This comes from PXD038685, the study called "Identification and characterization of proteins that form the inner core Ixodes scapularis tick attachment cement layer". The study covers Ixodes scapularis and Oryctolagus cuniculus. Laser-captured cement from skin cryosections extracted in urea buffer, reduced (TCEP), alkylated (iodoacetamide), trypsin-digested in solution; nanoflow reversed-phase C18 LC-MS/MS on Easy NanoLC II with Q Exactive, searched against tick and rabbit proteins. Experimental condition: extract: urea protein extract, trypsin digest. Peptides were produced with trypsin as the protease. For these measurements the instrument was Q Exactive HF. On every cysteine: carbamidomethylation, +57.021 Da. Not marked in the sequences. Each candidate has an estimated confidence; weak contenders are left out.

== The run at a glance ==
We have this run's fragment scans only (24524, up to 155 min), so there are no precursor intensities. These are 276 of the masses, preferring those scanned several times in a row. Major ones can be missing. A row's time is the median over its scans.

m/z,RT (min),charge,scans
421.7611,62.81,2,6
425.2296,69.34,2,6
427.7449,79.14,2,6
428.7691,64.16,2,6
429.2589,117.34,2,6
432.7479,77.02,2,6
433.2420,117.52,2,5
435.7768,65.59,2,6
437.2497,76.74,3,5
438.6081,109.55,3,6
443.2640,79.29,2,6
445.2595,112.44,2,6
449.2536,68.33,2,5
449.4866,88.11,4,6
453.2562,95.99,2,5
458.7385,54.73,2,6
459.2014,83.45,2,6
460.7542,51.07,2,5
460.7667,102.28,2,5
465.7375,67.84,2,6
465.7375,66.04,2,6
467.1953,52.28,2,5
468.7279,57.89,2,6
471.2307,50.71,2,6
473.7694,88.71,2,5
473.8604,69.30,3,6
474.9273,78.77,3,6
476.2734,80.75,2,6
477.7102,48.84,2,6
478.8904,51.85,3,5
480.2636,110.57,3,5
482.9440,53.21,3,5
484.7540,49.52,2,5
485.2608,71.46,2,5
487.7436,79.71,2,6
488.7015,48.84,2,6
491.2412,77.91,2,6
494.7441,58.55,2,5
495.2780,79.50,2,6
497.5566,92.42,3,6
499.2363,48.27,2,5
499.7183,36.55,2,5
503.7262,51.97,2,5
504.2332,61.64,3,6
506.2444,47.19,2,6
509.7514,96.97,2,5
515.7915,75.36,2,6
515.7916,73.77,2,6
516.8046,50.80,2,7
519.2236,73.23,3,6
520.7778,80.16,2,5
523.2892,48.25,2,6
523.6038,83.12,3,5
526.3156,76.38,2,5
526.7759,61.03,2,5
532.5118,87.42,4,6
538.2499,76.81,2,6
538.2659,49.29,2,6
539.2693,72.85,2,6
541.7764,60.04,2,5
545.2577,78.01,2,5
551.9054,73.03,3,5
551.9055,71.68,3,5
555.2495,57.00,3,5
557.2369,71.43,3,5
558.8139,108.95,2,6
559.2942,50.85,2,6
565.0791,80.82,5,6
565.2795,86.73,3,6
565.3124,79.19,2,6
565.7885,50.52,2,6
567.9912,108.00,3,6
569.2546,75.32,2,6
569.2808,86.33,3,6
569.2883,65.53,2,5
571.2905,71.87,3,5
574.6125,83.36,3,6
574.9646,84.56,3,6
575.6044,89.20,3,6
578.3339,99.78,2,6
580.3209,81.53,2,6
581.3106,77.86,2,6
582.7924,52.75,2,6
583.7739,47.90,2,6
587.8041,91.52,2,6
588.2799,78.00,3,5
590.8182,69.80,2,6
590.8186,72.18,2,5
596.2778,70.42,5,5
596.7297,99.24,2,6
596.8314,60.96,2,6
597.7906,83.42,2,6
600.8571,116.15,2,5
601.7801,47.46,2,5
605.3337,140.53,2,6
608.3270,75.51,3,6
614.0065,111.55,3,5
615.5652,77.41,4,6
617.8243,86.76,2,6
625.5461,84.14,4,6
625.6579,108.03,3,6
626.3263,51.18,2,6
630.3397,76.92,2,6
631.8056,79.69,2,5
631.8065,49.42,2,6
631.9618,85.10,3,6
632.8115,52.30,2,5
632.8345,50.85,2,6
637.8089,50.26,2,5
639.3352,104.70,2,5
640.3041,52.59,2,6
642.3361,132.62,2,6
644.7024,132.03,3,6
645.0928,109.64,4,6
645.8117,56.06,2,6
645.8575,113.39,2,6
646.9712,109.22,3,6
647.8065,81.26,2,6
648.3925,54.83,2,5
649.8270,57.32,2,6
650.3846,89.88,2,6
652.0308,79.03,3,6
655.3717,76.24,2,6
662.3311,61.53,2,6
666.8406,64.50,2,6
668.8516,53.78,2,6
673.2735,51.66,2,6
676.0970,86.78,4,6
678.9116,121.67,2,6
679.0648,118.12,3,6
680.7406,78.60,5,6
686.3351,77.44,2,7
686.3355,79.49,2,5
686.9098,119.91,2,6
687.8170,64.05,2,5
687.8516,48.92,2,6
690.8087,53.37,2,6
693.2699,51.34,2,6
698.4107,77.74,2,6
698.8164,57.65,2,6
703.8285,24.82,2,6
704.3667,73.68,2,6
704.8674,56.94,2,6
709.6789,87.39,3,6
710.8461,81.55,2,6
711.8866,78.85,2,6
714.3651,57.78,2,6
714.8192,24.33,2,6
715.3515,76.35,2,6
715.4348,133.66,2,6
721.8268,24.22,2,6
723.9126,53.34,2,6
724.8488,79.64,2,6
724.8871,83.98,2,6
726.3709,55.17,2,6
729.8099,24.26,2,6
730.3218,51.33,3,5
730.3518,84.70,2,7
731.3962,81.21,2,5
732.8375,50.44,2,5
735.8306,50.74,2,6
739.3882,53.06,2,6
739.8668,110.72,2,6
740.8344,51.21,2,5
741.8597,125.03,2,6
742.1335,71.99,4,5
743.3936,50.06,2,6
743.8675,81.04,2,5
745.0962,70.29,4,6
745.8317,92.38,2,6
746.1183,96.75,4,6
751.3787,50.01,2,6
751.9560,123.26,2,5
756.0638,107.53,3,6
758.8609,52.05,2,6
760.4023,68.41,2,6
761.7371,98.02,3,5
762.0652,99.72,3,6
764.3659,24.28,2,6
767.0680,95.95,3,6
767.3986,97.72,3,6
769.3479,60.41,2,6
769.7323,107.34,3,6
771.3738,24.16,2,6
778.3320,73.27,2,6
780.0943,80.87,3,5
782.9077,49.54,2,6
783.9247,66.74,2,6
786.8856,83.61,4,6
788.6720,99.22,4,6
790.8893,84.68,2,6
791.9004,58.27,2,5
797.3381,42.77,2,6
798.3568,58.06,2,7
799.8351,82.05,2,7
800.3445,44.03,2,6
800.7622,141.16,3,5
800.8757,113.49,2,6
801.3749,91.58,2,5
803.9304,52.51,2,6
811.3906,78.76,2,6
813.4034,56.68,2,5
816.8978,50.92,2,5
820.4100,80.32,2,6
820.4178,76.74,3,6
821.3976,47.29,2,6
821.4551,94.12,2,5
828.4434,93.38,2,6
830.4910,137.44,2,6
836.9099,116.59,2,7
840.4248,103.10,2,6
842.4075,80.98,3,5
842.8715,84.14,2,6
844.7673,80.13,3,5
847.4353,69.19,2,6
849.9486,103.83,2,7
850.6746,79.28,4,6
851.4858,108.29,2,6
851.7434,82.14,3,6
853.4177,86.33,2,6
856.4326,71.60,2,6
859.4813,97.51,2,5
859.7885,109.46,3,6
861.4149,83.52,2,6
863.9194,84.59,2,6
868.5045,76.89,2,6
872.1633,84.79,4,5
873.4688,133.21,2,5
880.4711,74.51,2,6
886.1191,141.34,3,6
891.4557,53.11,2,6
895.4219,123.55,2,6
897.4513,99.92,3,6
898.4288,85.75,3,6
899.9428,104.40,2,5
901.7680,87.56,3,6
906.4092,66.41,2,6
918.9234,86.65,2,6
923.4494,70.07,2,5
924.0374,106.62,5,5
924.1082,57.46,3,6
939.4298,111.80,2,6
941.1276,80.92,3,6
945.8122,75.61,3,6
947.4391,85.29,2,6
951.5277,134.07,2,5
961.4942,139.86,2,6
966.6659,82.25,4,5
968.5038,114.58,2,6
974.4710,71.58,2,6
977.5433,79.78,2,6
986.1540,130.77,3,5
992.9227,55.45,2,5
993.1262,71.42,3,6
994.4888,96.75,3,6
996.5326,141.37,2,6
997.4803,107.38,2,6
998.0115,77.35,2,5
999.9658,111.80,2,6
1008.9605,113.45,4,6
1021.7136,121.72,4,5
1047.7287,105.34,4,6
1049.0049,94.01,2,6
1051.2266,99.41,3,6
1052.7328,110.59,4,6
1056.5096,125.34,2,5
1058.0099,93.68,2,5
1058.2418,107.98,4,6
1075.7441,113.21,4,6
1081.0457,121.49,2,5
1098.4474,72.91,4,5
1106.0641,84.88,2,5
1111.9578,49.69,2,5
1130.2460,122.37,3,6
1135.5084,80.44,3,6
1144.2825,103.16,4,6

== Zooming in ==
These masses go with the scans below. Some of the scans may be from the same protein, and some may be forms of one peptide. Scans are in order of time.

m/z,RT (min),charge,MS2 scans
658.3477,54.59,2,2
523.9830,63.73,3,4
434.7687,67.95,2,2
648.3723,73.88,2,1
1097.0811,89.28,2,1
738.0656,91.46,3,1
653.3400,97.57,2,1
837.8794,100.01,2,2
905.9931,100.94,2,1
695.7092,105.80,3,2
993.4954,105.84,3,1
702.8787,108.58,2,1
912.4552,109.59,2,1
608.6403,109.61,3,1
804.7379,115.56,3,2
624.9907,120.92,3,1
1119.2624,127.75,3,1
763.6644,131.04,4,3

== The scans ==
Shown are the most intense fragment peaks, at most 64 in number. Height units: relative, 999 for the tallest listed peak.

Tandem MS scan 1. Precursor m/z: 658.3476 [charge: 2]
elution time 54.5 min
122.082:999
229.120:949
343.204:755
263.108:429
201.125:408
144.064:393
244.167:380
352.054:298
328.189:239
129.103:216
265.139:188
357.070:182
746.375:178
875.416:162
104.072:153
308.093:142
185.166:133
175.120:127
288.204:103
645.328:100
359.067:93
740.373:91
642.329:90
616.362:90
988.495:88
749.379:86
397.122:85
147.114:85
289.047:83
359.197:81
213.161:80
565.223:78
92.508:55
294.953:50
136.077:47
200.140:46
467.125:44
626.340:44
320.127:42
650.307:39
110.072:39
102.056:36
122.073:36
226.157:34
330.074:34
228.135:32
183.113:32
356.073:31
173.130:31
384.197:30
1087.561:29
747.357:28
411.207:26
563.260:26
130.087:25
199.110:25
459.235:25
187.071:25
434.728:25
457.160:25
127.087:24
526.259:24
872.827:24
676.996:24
Putative peptide: VEVLETGTQDPK
Conf.: high, 99%
From: Putative cytoskeletal protein adducin (A0A4D5RS68)
Annotation:
229.120 → b2
201.125 → a2
244.167 → y2
328.189 → b3
129.103 → y1-H2O
746.375 → y7
875.416 → y8
645.328 → y6
988.495 → y9
147.114 → y1
359.197 → y3
102.056 → Imm-E
226.157 → y2-H2O
1087.561 → y10
130.087 → y1-NH3

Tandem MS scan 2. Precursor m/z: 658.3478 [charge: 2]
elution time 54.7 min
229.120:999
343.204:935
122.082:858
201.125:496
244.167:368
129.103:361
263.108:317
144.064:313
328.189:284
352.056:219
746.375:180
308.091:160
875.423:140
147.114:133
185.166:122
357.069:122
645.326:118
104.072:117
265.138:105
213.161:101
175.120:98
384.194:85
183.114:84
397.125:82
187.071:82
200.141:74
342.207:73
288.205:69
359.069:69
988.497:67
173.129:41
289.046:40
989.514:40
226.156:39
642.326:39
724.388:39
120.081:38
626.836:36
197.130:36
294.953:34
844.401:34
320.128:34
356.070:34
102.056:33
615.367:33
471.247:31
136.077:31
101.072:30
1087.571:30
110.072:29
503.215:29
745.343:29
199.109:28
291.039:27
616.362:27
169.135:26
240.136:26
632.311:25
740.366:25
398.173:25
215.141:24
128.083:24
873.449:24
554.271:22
Same precursor as scan 1 and at about the same time. The peaks in common include that scan's b3, y1, y2, y6, y7, y8, y9 and y10.
Putative peptide: VEVLETGTQDPK
Conf.: high, 99%
From: Putative cytoskeletal protein adducin (A0A4D5RS68)
Annotation:
229.120 → b2
201.125 → a2
244.167 → y2
129.103 → y1-H2O
328.189 → b3
746.375 → y7
875.423 → y8
147.114 → y1
645.326 → y6
342.207 → internal-EVL
988.497 → y9
226.156 → y2-H2O
102.056 → Imm-E
471.247 → internal-EVLE
101.072 → Imm-Q
1087.571 → y10

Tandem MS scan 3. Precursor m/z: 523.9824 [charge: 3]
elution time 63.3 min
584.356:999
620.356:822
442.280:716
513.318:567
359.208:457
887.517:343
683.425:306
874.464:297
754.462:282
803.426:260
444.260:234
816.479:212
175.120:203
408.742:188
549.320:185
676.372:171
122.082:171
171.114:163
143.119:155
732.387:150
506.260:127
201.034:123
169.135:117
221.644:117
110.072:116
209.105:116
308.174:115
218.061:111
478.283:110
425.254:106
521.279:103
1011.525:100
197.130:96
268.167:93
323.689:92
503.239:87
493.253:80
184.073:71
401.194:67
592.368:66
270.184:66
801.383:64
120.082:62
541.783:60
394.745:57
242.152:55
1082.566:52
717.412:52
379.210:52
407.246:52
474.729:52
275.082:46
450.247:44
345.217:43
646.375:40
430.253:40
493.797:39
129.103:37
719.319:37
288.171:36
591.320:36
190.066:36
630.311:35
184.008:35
Putative peptide: NRVLTVSIQGKAGAR
Conf.: medium, 80%
From: Beta-galactosidase (GLB1, G1SPR5, Oryctolagus cuniculus), if the peptide is right
Annotation:
584.356 → b5
442.280 → b8(2+)
887.517 → y9
683.425 → b6
444.260 → y9(2+)
175.120 → y1
493.797 → y10(2+)

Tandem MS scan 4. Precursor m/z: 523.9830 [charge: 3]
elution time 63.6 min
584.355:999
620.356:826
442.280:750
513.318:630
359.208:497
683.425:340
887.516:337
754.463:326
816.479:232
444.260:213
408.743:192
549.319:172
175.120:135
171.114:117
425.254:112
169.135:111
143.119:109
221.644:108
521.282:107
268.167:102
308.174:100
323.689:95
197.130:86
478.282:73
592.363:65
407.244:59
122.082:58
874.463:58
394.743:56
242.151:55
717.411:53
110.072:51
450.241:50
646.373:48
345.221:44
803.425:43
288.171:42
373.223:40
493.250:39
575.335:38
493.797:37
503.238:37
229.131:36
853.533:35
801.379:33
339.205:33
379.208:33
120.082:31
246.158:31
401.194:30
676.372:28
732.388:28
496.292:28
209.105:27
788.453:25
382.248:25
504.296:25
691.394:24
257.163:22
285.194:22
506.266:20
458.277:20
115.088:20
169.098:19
Putative peptide: NRVLTVSIQGKAGAR
Conf.: fairly high, 90%
From: Beta-galactosidase (GLB1, G1SPR5, Oryctolagus cuniculus)
Annotation:
584.355 → b5
442.280 → b8(2+)
683.425 → b6
887.516 → y9
444.260 → y9(2+)
175.120 → y1
493.797 → y10(2+)
229.131 → y2-NH3
246.158 → y2
257.163 → internal-GKA

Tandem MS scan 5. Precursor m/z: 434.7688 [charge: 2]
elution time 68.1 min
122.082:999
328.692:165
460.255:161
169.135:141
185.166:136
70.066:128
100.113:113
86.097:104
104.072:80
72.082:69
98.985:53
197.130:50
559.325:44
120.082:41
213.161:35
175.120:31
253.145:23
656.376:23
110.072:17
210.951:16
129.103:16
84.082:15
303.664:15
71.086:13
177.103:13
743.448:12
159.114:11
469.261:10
Putative peptide: LVPVGLDR
Conf.: high, 99%
From: Putative cytoskeletal protein adducin (A0A4D5RS68)
Annotation:
328.692 → y6(2+)
460.255 → y4
185.166 → a2
70.066 → Imm-P
86.097 → Imm-L/I
72.082 → Imm-V
559.325 → y5
213.161 → b2
175.120 → y1
656.376 → y6

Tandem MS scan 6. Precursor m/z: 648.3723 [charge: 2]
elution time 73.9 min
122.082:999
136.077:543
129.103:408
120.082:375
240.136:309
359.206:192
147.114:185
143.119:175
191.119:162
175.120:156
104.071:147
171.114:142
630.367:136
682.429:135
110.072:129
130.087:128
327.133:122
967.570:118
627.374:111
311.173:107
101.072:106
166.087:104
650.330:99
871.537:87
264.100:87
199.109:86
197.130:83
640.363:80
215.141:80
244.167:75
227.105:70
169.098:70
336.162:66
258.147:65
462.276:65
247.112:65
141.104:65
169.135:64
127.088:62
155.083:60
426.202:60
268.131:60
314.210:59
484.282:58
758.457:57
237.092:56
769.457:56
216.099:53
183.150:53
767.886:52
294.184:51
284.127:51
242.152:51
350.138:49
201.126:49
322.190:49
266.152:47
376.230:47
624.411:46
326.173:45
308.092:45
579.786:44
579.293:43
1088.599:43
Putative peptide: GLSAPTSPIIPSR
Conf.: high, 99%
From: Putative clathrin coat dissociation kinase gak/pten/auxilin (A0A4D5RSE7)
Annotation:
240.136 → b3-H2O
359.206 → y3
143.119 → a2
175.120 → y1
171.114 → b2
682.429 → y6
967.570 → y9
311.173 → b4-H2O
258.147 → b3
484.282 → y9(2+)
769.457 → y7
376.230 → y7-H2O(2+)

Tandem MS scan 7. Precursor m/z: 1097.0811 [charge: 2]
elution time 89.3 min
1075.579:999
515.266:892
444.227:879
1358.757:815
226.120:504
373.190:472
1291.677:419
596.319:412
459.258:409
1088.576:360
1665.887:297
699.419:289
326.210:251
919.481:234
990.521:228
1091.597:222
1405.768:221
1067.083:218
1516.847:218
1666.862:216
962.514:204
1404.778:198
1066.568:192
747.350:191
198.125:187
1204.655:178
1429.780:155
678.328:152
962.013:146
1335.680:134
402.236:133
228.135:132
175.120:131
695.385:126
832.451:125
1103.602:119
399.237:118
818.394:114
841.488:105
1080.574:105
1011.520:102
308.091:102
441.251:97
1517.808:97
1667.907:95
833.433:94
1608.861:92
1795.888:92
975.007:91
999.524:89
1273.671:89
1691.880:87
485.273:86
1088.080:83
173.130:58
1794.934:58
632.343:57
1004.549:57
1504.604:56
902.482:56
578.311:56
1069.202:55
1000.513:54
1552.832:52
Putative peptide: not identified

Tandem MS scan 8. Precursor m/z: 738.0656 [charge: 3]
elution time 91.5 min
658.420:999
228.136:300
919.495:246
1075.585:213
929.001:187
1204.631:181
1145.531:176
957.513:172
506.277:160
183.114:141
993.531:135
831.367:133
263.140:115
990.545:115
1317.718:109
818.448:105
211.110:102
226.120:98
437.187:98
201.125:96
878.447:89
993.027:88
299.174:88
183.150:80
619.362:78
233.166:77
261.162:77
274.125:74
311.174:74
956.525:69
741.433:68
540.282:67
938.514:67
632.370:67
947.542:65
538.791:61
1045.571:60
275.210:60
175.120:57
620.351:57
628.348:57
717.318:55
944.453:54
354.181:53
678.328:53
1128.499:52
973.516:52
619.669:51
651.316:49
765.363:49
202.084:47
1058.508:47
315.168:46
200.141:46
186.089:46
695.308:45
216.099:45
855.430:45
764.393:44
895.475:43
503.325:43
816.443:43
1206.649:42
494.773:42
Putative peptide: LNAGPQSNLLEGVTWEEVKK
Conf.: high, 99%
From: Putative cytoskeletal protein adducin (A0A4D5RS68)
Annotation:
228.136 → b2
919.495 → y7
1075.585 → y9
929.001 → y16(2+)
1204.631 → y10
957.513 → y17(2+)
993.531 → y18(2+) 13C
990.545 → b10-H2O
1317.718 → y11
818.448 → y6
211.110 → b2-NH3
226.120 → internal-AGP
878.447 → b9-NH3
993.027 → y18(2+)
299.174 → b3
540.282 → internal-PQSNL
632.370 → y5
275.210 → y2
354.181 → internal-AGPQ
651.316 → b7-NH3
765.363 → b8-NH3
315.168 → internal-SNL
200.141 → a2
895.475 → b9
503.325 → y4
816.443 → y14(2+)

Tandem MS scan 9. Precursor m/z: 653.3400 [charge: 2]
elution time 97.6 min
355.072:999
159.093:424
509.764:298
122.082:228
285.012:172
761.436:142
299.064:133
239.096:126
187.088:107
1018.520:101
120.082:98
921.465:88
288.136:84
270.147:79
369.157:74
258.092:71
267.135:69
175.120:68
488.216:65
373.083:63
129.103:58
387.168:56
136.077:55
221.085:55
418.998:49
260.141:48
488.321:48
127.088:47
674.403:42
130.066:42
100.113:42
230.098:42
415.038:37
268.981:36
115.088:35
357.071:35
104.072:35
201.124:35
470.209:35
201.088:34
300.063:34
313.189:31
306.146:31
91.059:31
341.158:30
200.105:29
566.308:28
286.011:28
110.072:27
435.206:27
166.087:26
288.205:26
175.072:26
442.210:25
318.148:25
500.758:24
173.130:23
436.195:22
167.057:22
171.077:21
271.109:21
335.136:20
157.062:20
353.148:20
Putative peptide: SSLPCSWSLLR
Conf.: high, 99%
From: Secreted protein, putative (8032525, B7PWS8)
Annotation:
159.093 → Imm-W
509.764 → y8(2+)
761.436 → y6
1018.520 → y8
921.465 → y7
270.147 → b3-H2O
175.120 → y1
488.321 → y4
674.403 → y5
566.308 → y9(2+)
288.205 → y2
175.072 → b2
500.758 → y8-H2O(2+)
157.062 → b2-H2O

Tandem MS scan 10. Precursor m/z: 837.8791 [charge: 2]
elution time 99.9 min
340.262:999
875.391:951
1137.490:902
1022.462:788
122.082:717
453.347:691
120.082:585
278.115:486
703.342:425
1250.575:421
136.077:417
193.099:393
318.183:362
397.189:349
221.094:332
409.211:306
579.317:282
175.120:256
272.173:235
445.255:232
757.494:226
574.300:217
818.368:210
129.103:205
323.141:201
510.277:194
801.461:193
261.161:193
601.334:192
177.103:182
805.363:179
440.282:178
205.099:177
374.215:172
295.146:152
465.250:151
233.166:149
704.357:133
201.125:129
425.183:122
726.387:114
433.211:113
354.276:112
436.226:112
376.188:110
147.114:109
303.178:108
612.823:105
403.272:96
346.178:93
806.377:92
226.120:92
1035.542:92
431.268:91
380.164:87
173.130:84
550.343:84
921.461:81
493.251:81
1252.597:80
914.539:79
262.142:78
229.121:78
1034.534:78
Putative peptide: GYGFLDFGDEEAAQR
Conf.: high, 99%
From: tRNA selenocysteine-associated protein 1 (A0A4D5RGA9)
Annotation:
875.391 → y8
1137.490 → y10
1022.462 → y9
120.082 → Imm-F
278.115 → b3
703.342 → y6
1250.575 → y11
136.077 → Imm-Y
193.099 → a2
318.183 → internal-GFL
397.189 → a4
221.094 → b2
175.120 → y1
445.255 → y4
574.300 → y5
818.368 → y7
261.161 → internal-FL
177.103 → internal-GF-CO
205.099 → internal-GF
374.215 → y3
233.166 → internal-FL-CO
201.125 → internal-LD-CO
425.183 → b4
433.211 → internal-GFLD
376.188 → internal-FLD
303.178 → y2
229.121 → internal-LD

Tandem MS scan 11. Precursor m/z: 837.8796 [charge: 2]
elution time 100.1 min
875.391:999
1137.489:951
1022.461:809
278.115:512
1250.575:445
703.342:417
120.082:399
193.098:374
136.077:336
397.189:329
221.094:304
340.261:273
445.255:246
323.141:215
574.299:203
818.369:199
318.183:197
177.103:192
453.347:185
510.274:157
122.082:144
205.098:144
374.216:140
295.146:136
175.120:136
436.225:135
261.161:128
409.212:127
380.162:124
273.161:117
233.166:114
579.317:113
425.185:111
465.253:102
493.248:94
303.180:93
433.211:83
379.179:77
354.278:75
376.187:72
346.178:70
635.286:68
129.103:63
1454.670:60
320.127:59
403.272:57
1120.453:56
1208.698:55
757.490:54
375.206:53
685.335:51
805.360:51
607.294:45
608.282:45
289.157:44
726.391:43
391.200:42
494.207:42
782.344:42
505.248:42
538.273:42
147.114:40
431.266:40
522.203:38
Same precursor as scan 10 and at about the same time. Shared peaks include scan 10's y4, y5, y6, y7, y8, y9, y10 and y11.
Putative peptide: GYGFLDFGDEEAAQR
Conf.: high, 99%
From: tRNA selenocysteine-associated protein 1 (A0A4D5RGA9)
Annotation:
875.391 → y8
1137.489 → y10
1022.461 → y9
278.115 → b3
1250.575 → y11
703.342 → y6
120.082 → Imm-F
193.098 → a2
136.077 → Imm-Y
397.189 → a4
221.094 → b2
445.255 → y4
574.299 → y5
818.369 → y7
318.183 → internal-GFL
177.103 → internal-GF-CO
510.274 → a5
205.098 → internal-GF
374.216 → y3
175.120 → y1
261.161 → internal-FL
233.166 → internal-FL-CO
425.185 → b4
303.180 → y2
433.211 → internal-GFLD
376.187 → internal-FLD
635.286 → b6-H2O
1454.670 → y13
320.127 → internal-DFG
1120.453 → y10-NH3
685.335 → y6-H2O
538.273 → b5

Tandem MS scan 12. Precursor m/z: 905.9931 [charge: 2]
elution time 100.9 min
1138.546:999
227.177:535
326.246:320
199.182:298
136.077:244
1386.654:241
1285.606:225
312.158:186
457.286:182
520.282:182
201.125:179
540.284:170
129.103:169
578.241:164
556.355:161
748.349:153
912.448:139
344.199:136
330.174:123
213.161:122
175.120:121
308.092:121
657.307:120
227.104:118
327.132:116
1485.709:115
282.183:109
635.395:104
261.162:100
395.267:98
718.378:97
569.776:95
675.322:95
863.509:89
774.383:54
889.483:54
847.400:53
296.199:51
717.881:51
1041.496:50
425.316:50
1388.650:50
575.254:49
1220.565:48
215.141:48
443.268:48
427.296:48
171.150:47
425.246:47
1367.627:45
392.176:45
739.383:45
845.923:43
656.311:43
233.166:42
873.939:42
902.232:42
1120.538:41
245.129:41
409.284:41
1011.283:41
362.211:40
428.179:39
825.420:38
Putative peptide: IIVVTFPESGLDTTYR
Conf.: high, 99%
From: Putative clathrin coat dissociation kinase gak/pten/auxilin (A0A4D5RSE7)
Annotation:
1138.546 → y10
227.177 → b2
326.246 → b3
199.182 → a2
136.077 → Imm-Y
1386.654 → y12
1285.606 → y11
201.125 → internal-VT
540.284 → y4
912.448 → y8
213.161 → internal-IV
175.120 → y1
227.104 → internal-PE
569.776 → y10(2+)
1041.496 → y9
425.316 → b4
1120.538 → y10-H2O
245.129 → internal-FP
825.420 → y7

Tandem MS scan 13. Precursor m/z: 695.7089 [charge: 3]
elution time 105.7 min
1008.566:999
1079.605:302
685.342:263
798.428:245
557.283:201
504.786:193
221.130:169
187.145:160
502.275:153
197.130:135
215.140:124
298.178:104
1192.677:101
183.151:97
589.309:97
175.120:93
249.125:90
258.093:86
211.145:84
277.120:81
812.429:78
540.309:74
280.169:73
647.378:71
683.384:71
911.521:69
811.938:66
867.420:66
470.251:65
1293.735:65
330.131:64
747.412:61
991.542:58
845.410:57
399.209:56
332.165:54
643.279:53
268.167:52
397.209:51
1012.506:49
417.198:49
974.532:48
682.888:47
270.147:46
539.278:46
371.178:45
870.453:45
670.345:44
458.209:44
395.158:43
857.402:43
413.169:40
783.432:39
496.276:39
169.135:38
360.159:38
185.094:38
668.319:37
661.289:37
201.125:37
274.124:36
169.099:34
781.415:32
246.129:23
Putative peptide: ITTFEEATLAPLLQSASHR
Conf.: high, 99%
From: Secreted protein, putative (8032525, B7PWS8)
Annotation:
1008.566 → y9
1079.605 → y10
685.342 → y6
798.428 → y7
557.283 → y5
504.786 → y9(2+)
221.130 → internal-TF-CO
187.145 → a2
197.130 → b2-H2O
215.140 → b2
298.178 → b3-H2O
1192.677 → y11
183.151 → internal-PL-CO
175.120 → y1
249.125 → internal-TF
211.145 → internal-PL
277.120 → internal-FE
540.309 → y10(2+)
647.378 → y12(2+)
683.384 → y13(2+) 13C
911.521 → y8
811.938 → y15(2+)
470.251 → y4
1293.735 → y12
330.131 → internal-EEA
747.412 → y14(2+)
991.542 → y9-NH3
399.209 → y3
682.888 → y13(2+)
539.278 → y5-H2O
496.276 → y9-NH3(2+)
668.319 → y6-NH3
169.099 → internal-AP

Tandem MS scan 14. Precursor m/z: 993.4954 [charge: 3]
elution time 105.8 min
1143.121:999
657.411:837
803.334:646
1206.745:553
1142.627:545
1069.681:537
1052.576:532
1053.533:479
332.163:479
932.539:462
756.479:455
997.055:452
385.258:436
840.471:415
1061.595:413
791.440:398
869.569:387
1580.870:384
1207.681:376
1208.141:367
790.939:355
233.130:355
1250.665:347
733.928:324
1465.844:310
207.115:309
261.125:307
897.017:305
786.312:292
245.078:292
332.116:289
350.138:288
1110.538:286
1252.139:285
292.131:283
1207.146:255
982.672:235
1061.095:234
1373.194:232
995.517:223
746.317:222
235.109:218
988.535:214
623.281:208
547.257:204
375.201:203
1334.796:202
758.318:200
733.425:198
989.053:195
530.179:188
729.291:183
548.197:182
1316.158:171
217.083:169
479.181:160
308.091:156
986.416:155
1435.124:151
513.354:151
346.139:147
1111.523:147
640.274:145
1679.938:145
Putative peptide: FSDESEYQEALVDMQHSLLVGSKPIR
Conf.: high, 99%
From: tRNA selenocysteine-associated protein 1 (A0A4D5RGA9)
Annotation:
1143.121 → y20(2+) 13C
657.411 → y6
1206.745 → y11
1142.627 → y20(2+)
1069.681 → y10
1052.576 → y19-NH3(2+)
932.539 → y17(2+)
756.479 → y7
997.055 → y18(2+)
385.258 → y3
840.471 → y15(2+)
1061.595 → y19(2+) 13C
791.440 → y14(2+) 13C
869.569 → y8
1580.870 → y14
790.939 → y14(2+)
1250.665 → y22(2+)
733.928 → y13(2+) 13C
1465.844 → y13
207.115 → a2
897.017 → y16(2+)
245.078 → internal-DE
350.138 → b3
292.131 → internal-YQ
1207.146 → y21(2+)
1061.095 → y19(2+)
235.109 → b2
988.535 → y18-NH3(2+)
1334.796 → y12
733.425 → y13(2+)
548.197 → b5-H2O
217.083 → internal-ES
479.181 → b4
513.354 → y4
1679.938 → y15

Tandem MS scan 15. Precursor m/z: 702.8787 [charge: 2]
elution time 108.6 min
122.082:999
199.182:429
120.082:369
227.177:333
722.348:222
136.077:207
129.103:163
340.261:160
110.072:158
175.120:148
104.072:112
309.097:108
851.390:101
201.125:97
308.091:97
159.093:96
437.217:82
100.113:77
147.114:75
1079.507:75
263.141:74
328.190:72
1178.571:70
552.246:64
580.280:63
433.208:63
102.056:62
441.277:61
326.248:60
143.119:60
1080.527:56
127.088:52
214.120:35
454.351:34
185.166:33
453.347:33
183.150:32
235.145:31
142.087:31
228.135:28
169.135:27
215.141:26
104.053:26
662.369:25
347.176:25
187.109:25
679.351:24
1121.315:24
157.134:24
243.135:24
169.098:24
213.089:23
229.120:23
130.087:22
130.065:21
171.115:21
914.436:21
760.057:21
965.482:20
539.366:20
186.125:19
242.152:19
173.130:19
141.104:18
Putative peptide: LLVDIEGLDFDR
Conf.: high, 99%
From: Alpha-1,4 glucan phosphorylase (IscW_ISCW000885, B7P5Y3)
Annotation:
199.182 → a2
120.082 → Imm-F
227.177 → b2
722.348 → y6
175.120 → y1
851.390 → y7
437.217 → y3
1079.507 → y9
328.190 → internal-LVD
1178.571 → y10
552.246 → y4
433.208 → internal-GLDF
102.056 → Imm-E
441.277 → b4
326.248 → b3

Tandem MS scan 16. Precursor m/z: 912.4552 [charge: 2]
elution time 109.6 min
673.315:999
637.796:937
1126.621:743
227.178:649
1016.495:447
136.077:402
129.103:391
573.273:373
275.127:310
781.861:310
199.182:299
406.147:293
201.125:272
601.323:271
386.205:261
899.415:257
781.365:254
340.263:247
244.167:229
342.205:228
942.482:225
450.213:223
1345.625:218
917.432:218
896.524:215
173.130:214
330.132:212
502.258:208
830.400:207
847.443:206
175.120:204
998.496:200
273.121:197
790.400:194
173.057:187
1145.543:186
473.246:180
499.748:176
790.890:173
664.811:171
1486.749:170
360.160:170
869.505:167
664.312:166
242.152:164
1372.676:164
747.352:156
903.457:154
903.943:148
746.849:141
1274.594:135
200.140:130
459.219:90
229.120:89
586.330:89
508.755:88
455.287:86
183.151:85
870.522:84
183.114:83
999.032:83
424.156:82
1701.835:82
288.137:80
Putative peptide: HHGAVVGGDSVEEAFSLL
Conf.: high, 99%
From: Putative cytoskeletal protein adducin (A0A4D5RS68)
Annotation:
673.315 → b14(2+)
637.796 → b13(2+)
227.178 → y2-H2O
1016.495 → b11
573.273 → b12(2+)
275.127 → b2
781.861 → b16-H2O(2+) 13C
201.125 → internal-SL
601.323 → b6
899.415 → b10-H2O
781.365 → b16-H2O(2+)
450.213 → b10-H2O(2+)
1345.625 → b14
917.432 → b10
173.130 → internal-SL-CO
330.132 → internal-EEA
502.258 → b5
830.400 → b9
998.496 → b11-H2O
790.400 → y7-H2O
173.057 → internal-GD
1145.543 → b12
499.748 → b11-H2O(2+)
664.811 → b14-H2O(2+) 13C
664.312 → b14-H2O(2+)
747.352 → b15(2+) 13C
903.457 → precursor-H2O(2+)
903.943 → precursor-NH3(2+)
746.849 → b15(2+)
1274.594 → b13
459.219 → b10(2+)
229.120 → internal-VE
508.755 → b11(2+)
183.114 → internal-SL-H2O

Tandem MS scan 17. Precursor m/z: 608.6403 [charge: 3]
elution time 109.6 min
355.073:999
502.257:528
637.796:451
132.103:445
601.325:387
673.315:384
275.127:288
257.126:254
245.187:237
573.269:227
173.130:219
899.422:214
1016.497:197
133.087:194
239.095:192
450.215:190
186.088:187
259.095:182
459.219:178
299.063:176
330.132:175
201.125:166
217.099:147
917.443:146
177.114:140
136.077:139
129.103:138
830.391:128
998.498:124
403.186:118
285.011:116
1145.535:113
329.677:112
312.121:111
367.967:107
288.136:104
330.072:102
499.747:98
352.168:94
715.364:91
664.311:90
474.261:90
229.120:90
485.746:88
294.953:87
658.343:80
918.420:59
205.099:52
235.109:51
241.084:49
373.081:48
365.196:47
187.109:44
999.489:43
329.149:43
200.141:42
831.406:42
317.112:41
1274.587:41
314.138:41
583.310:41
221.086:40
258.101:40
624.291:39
The same neutral mass as scan 16, at another charge and at about the same time. The peaks in common include that scan's b9, b10(2+), b11, b12, b12(2+), b13, b13(2+) and b14(2+).
Putative peptide: HHGAVVGGDSVEEAFSLL
Conf.: high, 99%
From: Putative cytoskeletal protein adducin (A0A4D5RS68)
Annotation:
502.257 → b5
637.796 → b13(2+)
132.103 → y1
601.325 → b6
673.315 → b14(2+)
275.127 → b2
245.187 → y2
573.269 → b12(2+)
173.130 → internal-SL-CO
899.422 → b10-H2O
1016.497 → b11
450.215 → b10-H2O(2+)
259.095 → internal-EE
459.219 → b10(2+)
330.132 → internal-EEA
201.125 → internal-SL
217.099 → internal-FS-H2O
830.391 → b9
403.186 → b4
1145.535 → b12
329.677 → b7(2+)
312.121 → internal-EEA-H2O
499.747 → b11-H2O(2+)
715.364 → b8
664.311 → b14-H2O(2+)
474.261 → a5
229.120 → internal-VE
658.343 → b7
235.109 → internal-FS
241.084 → internal-EE-H2O
365.196 → internal-HGAV
187.109 → internal-SV
329.149 → internal-VGGD
317.112 → internal-GGDS
1274.587 → b13
314.138 → b3-H2O
583.310 → b6-H2O

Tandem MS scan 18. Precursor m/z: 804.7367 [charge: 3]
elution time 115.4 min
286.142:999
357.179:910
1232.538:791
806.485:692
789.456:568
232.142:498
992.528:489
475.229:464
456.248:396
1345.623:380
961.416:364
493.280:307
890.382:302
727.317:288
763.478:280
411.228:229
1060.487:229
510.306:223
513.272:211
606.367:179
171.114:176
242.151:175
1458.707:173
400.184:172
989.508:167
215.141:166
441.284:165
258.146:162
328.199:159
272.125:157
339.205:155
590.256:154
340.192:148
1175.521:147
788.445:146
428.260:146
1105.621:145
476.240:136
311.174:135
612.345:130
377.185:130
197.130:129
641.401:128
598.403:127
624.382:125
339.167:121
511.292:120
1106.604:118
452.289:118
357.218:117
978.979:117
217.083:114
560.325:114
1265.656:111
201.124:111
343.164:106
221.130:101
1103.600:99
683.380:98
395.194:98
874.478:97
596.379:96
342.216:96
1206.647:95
Putative peptide: DGLAVVGAEAALLGDVAYHDGADGR
Conf.: high, 99%
From: Putative cytoskeletal protein adducin (A0A4D5RS68)
Annotation:
286.142 → b3
357.179 → b4
1232.538 → y12
232.142 → y2
475.229 → y5
456.248 → b5
1345.623 → y13
961.416 → y9
890.382 → y8
727.317 → y7
1060.487 → y10
171.114 → internal-GL
242.151 → internal-GLA
1458.707 → y14
258.146 → a3
272.125 → internal-AEA
590.256 → y6
1175.521 → y11
612.345 → b7
339.167 → b4-H2O
978.979 → y20(2+)
343.164 → internal-AEAA
683.380 → b8

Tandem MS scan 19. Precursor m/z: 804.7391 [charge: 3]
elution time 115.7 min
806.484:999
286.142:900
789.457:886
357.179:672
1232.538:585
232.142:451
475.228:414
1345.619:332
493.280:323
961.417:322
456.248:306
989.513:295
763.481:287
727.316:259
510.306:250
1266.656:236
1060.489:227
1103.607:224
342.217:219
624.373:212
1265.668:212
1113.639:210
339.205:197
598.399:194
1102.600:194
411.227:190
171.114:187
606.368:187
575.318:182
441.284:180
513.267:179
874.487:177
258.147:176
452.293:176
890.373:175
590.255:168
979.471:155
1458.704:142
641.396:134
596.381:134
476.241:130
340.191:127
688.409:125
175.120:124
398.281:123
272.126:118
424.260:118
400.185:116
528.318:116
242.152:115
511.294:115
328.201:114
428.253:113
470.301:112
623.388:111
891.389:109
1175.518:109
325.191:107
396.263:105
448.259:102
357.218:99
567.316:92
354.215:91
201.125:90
The same precursor as scan 18 and at about the same time. Shared peaks include scan 18's y7, y8, y9, y10, y11, y12, y13 and y14.
Putative peptide: DGLAVVGAEAALLGDVAYHDGADGR
Conf.: high, 99%
From: Putative cytoskeletal protein adducin (A0A4D5RS68)
Annotation:
286.142 → b3
357.179 → b4
1232.538 → y12
232.142 → y2
475.228 → y5
1345.619 → y13
961.417 → y9
456.248 → b5
727.316 → y7
1060.489 → y10
258.147 → a3
890.373 → y8
590.255 → y6
1458.704 → y14
175.120 → y1
272.126 → internal-AEA
242.152 → internal-GLA
428.253 → a5
1175.518 → y11

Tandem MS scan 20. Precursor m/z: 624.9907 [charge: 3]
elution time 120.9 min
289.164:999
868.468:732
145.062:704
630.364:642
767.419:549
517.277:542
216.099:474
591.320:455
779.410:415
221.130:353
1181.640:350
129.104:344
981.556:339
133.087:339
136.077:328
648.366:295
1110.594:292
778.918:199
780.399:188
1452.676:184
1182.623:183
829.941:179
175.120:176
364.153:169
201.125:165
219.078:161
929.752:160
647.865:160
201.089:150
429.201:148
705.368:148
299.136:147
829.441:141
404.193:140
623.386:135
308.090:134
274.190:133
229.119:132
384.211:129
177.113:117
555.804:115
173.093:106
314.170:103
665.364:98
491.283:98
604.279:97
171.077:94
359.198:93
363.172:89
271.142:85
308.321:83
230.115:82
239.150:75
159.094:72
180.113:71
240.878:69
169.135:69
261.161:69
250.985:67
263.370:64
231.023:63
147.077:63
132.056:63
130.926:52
Putative peptide: SGATFDIAELTHLLDGGR
Conf.: high, 99%
From: Acyl-coenzyme A oxidase (IscW_ISCW017262, B7PBH4)
Annotation:
289.164 → y3
868.468 → y8
145.062 → b2
630.364 → y6
767.419 → y7
517.277 → y5
216.099 → b3
591.320 → y11(2+)
1181.640 → y11
981.556 → y9
1110.594 → y10
778.918 → y14(2+)
829.941 → y15(2+) 13C
175.120 → y1
364.153 → internal-TFD
201.125 → internal-DI-CO
647.865 → y12(2+)
201.089 → internal-AE
429.201 → internal-DIAE
705.368 → y13(2+)
299.136 → b4-H2O
829.441 → y15(2+)
404.193 → y4
229.119 → internal-DI
384.211 → y7(2+)
555.804 → y10(2+)
173.093 → internal-AT
491.283 → y9(2+)
230.115 → internal-GAT

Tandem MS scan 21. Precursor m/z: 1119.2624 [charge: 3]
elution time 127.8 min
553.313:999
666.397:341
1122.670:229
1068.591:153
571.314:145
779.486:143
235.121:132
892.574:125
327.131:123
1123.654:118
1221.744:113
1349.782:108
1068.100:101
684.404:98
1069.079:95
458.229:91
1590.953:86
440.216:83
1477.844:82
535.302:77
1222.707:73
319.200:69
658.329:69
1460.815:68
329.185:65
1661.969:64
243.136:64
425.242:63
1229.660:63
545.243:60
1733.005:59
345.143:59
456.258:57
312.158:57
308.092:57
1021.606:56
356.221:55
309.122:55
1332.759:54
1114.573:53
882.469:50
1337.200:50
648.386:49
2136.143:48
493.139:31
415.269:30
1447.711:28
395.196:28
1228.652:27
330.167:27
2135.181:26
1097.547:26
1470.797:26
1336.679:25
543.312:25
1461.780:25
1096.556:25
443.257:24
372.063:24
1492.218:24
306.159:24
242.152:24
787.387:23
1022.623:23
Putative peptide: IIESQLSEGYTPSSMAALQQVTELLLPHATK
Conf.: high, 98%
From: Putative cytoskeletal protein adducin (A0A4D5RS68)
Annotation:
553.313 → y5
666.397 → y6
1122.670 → y10
571.314 → b5
779.486 → y7
235.121 → internal-PH
892.574 → y8
327.131 → internal-ESQ-H2O
1221.744 → y11
1349.782 → y12
1068.100 → y20(2+)
684.404 → b6
458.229 → internal-IESQ
1590.953 → y14
1477.844 → y13
535.302 → y5-H2O
319.200 → y3
1460.815 → y13-NH3
329.185 → internal-SQL
1661.969 → y15
243.136 → internal-IE
425.242 → b4-H2O
545.243 → internal-PSSMAA
1733.005 → y16
345.143 → internal-ESQ
456.258 → y4
312.158 → internal-IES-H2O
1021.606 → y9
356.221 → b3
1332.759 → y12-NH3
882.469 → b8-H2O
648.386 → y6-H2O
1228.652 → y23(2+)
330.167 → internal-IES
2135.181 → y20
1336.679 → y25(2+)
443.257 → b4
306.159 → internal-PHA
242.152 → internal-QL

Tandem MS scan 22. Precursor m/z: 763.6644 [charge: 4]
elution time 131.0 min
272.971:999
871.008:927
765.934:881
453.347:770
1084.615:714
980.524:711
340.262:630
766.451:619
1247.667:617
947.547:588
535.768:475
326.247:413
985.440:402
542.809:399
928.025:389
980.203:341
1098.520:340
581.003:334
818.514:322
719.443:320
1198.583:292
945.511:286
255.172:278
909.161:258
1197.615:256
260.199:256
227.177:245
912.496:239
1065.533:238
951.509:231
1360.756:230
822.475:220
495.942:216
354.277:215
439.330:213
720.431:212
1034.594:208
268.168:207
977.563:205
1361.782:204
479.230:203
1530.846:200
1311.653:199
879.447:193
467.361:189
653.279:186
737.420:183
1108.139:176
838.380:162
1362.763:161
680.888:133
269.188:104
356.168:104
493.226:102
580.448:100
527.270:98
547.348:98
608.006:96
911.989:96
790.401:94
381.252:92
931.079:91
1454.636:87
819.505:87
Putative peptide: LSQDQEHFLVNPLGLLYHEVTASSLLK
Conf.: high, 99%
From: Putative cytoskeletal protein adducin (A0A4D5RS68)
Annotation:
871.008 → y16(2+)
765.934 → y14(2+)
1084.615 → y10
1247.667 → y11
947.547 → y9
985.440 → b8
542.809 → y10(2+)
928.025 → y17(2+)
980.203 → y26(3+)
1098.520 → b9
581.003 → y16(3+)
818.514 → y8
719.443 → y7
1197.615 → b10
260.199 → y2
227.177 → internal-LL
1360.756 → y12
822.475 → y15(2+)
268.168 → internal-PLG
977.563 → y18(2+)
1530.846 → y14
1311.653 → b11
737.420 → y13(2+)
838.380 → b7
680.888 → y12(2+)
493.226 → b8(2+)
547.348 → y5
381.252 → internal-PLGL

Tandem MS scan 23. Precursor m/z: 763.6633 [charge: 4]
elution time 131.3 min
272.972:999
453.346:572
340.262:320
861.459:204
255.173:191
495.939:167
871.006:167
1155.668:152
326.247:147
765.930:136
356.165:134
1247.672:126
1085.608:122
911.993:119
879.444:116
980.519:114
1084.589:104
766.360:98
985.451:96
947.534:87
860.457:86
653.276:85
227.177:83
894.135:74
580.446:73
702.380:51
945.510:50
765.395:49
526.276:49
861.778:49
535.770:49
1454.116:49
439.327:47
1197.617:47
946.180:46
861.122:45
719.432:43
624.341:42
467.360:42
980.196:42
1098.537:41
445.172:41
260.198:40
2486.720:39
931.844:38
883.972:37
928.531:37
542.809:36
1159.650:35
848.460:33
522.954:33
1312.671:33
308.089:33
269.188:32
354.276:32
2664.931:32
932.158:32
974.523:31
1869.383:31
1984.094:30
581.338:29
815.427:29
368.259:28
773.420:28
The same precursor as scan 22 and at about the same time. The peaks in common include scan 22's y2, y7, y9, y10(2+), y11, y14(2+), y16(2+) and y26(3+).
Putative peptide: LSQDQEHFLVNPLGLLYHEVTASSLLK
Conf.: fairly high, 90%
From: Putative cytoskeletal protein adducin (A0A4D5RS68)
Annotation:
871.006 → y16(2+)
765.930 → y14(2+)
1247.672 → y11
1084.589 → y10
985.451 → b8
947.534 → y9
702.380 → b18(3+)
1197.617 → b10
719.432 → y7
624.341 → y11(2+)
980.196 → y26(3+)
1098.537 → b9
260.198 → y2
542.809 → y10(2+)

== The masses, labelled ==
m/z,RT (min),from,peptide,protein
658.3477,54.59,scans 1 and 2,VEVLETGTQDPK,Putative cytoskeletal protein adducin (A0A4D5RS68)
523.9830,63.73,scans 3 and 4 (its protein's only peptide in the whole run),NRVLTVSIQGKAGAR,GLB1 (rests on one peptide)
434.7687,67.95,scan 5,LVPVGLDR,Putative cytoskeletal protein adducin (A0A4D5RS68)
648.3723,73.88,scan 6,GLSAPTSPIIPSR,Putative clathrin coat dissociation kinase gak/pten/auxilin (A0A4D5RSE7)
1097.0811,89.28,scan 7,unassigned,-
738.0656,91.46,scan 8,LNAGPQSNLLEGVTWEEVKK,Putative cytoskeletal protein adducin (A0A4D5RS68)
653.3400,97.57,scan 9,SSLPCSWSLLR,"Secreted protein, putative (B7PWS8)"
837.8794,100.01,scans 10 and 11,GYGFLDFGDEEAAQR,tRNA selenocysteine-associated protein 1 (A0A4D5RGA9)
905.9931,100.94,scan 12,IIVVTFPESGLDTTYR,Putative clathrin coat dissociation kinase gak/pten/auxilin (A0A4D5RSE7)
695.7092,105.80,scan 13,ITTFEEATLAPLLQSASHR,"Secreted protein, putative (B7PWS8)"
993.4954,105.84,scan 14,FSDESEYQEALVDMQHSLLVGSKPIR,tRNA selenocysteine-associated protein 1 (A0A4D5RGA9)
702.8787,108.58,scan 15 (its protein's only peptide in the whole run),LLVDIEGLDFDR,"Alpha-1,4 glucan phosphorylase (B7P5Y3) (rests on one peptide)"
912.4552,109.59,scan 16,HHGAVVGGDSVEEAFSLL,Putative cytoskeletal protein adducin (A0A4D5RS68)
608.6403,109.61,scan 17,HHGAVVGGDSVEEAFSLL,Putative cytoskeletal protein adducin (A0A4D5RS68)
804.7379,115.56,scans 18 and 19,DGLAVVGAEAALLGDVAYHDGADGR,Putative cytoskeletal protein adducin (A0A4D5RS68)
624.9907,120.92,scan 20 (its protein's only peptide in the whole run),SGATFDIAELTHLLDGGR,Acyl-coenzyme A oxidase (B7PBH4) (rests on one peptide)
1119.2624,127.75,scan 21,IIESQLSEGYTPSSMAALQQVTELLLPHATK,Putative cytoskeletal protein adducin (A0A4D5RS68)
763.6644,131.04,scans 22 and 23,LSQDQEHFLVNPLGLLYHEVTASSLLK,Putative cytoskeletal protein adducin (A0A4D5RS68)

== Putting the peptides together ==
- Scans 1, 2, 5, 8, 16, 17, 18, 19, 21, 22 and 23: 7 peptides of Putative cytoskeletal protein adducin (A0A4D5RS68). These scans cover residues 26-56, 115-141, 195-219, 236-253, 266-273, 405-416 and 475-494 of its 706 residues.
- Scans 6 and 12: 2 peptides of Putative clathrin coat dissociation kinase gak/pten/auxilin (A0A4D5RSE7). These scans cover residues 180-195 and 878-890 of its 1486 residues.
- Scans 9 and 13: 2 peptides of Secreted protein, putative (8032525, B7PWS8). These scans cover residues 113-123 and 235-253 of its 309 residues.
- Scans 10, 11 and 14: 2 peptides of tRNA selenocysteine-associated protein 1 (A0A4D5RGA9). These scans cover residues 49-63 and 170-195 of its 226 residues.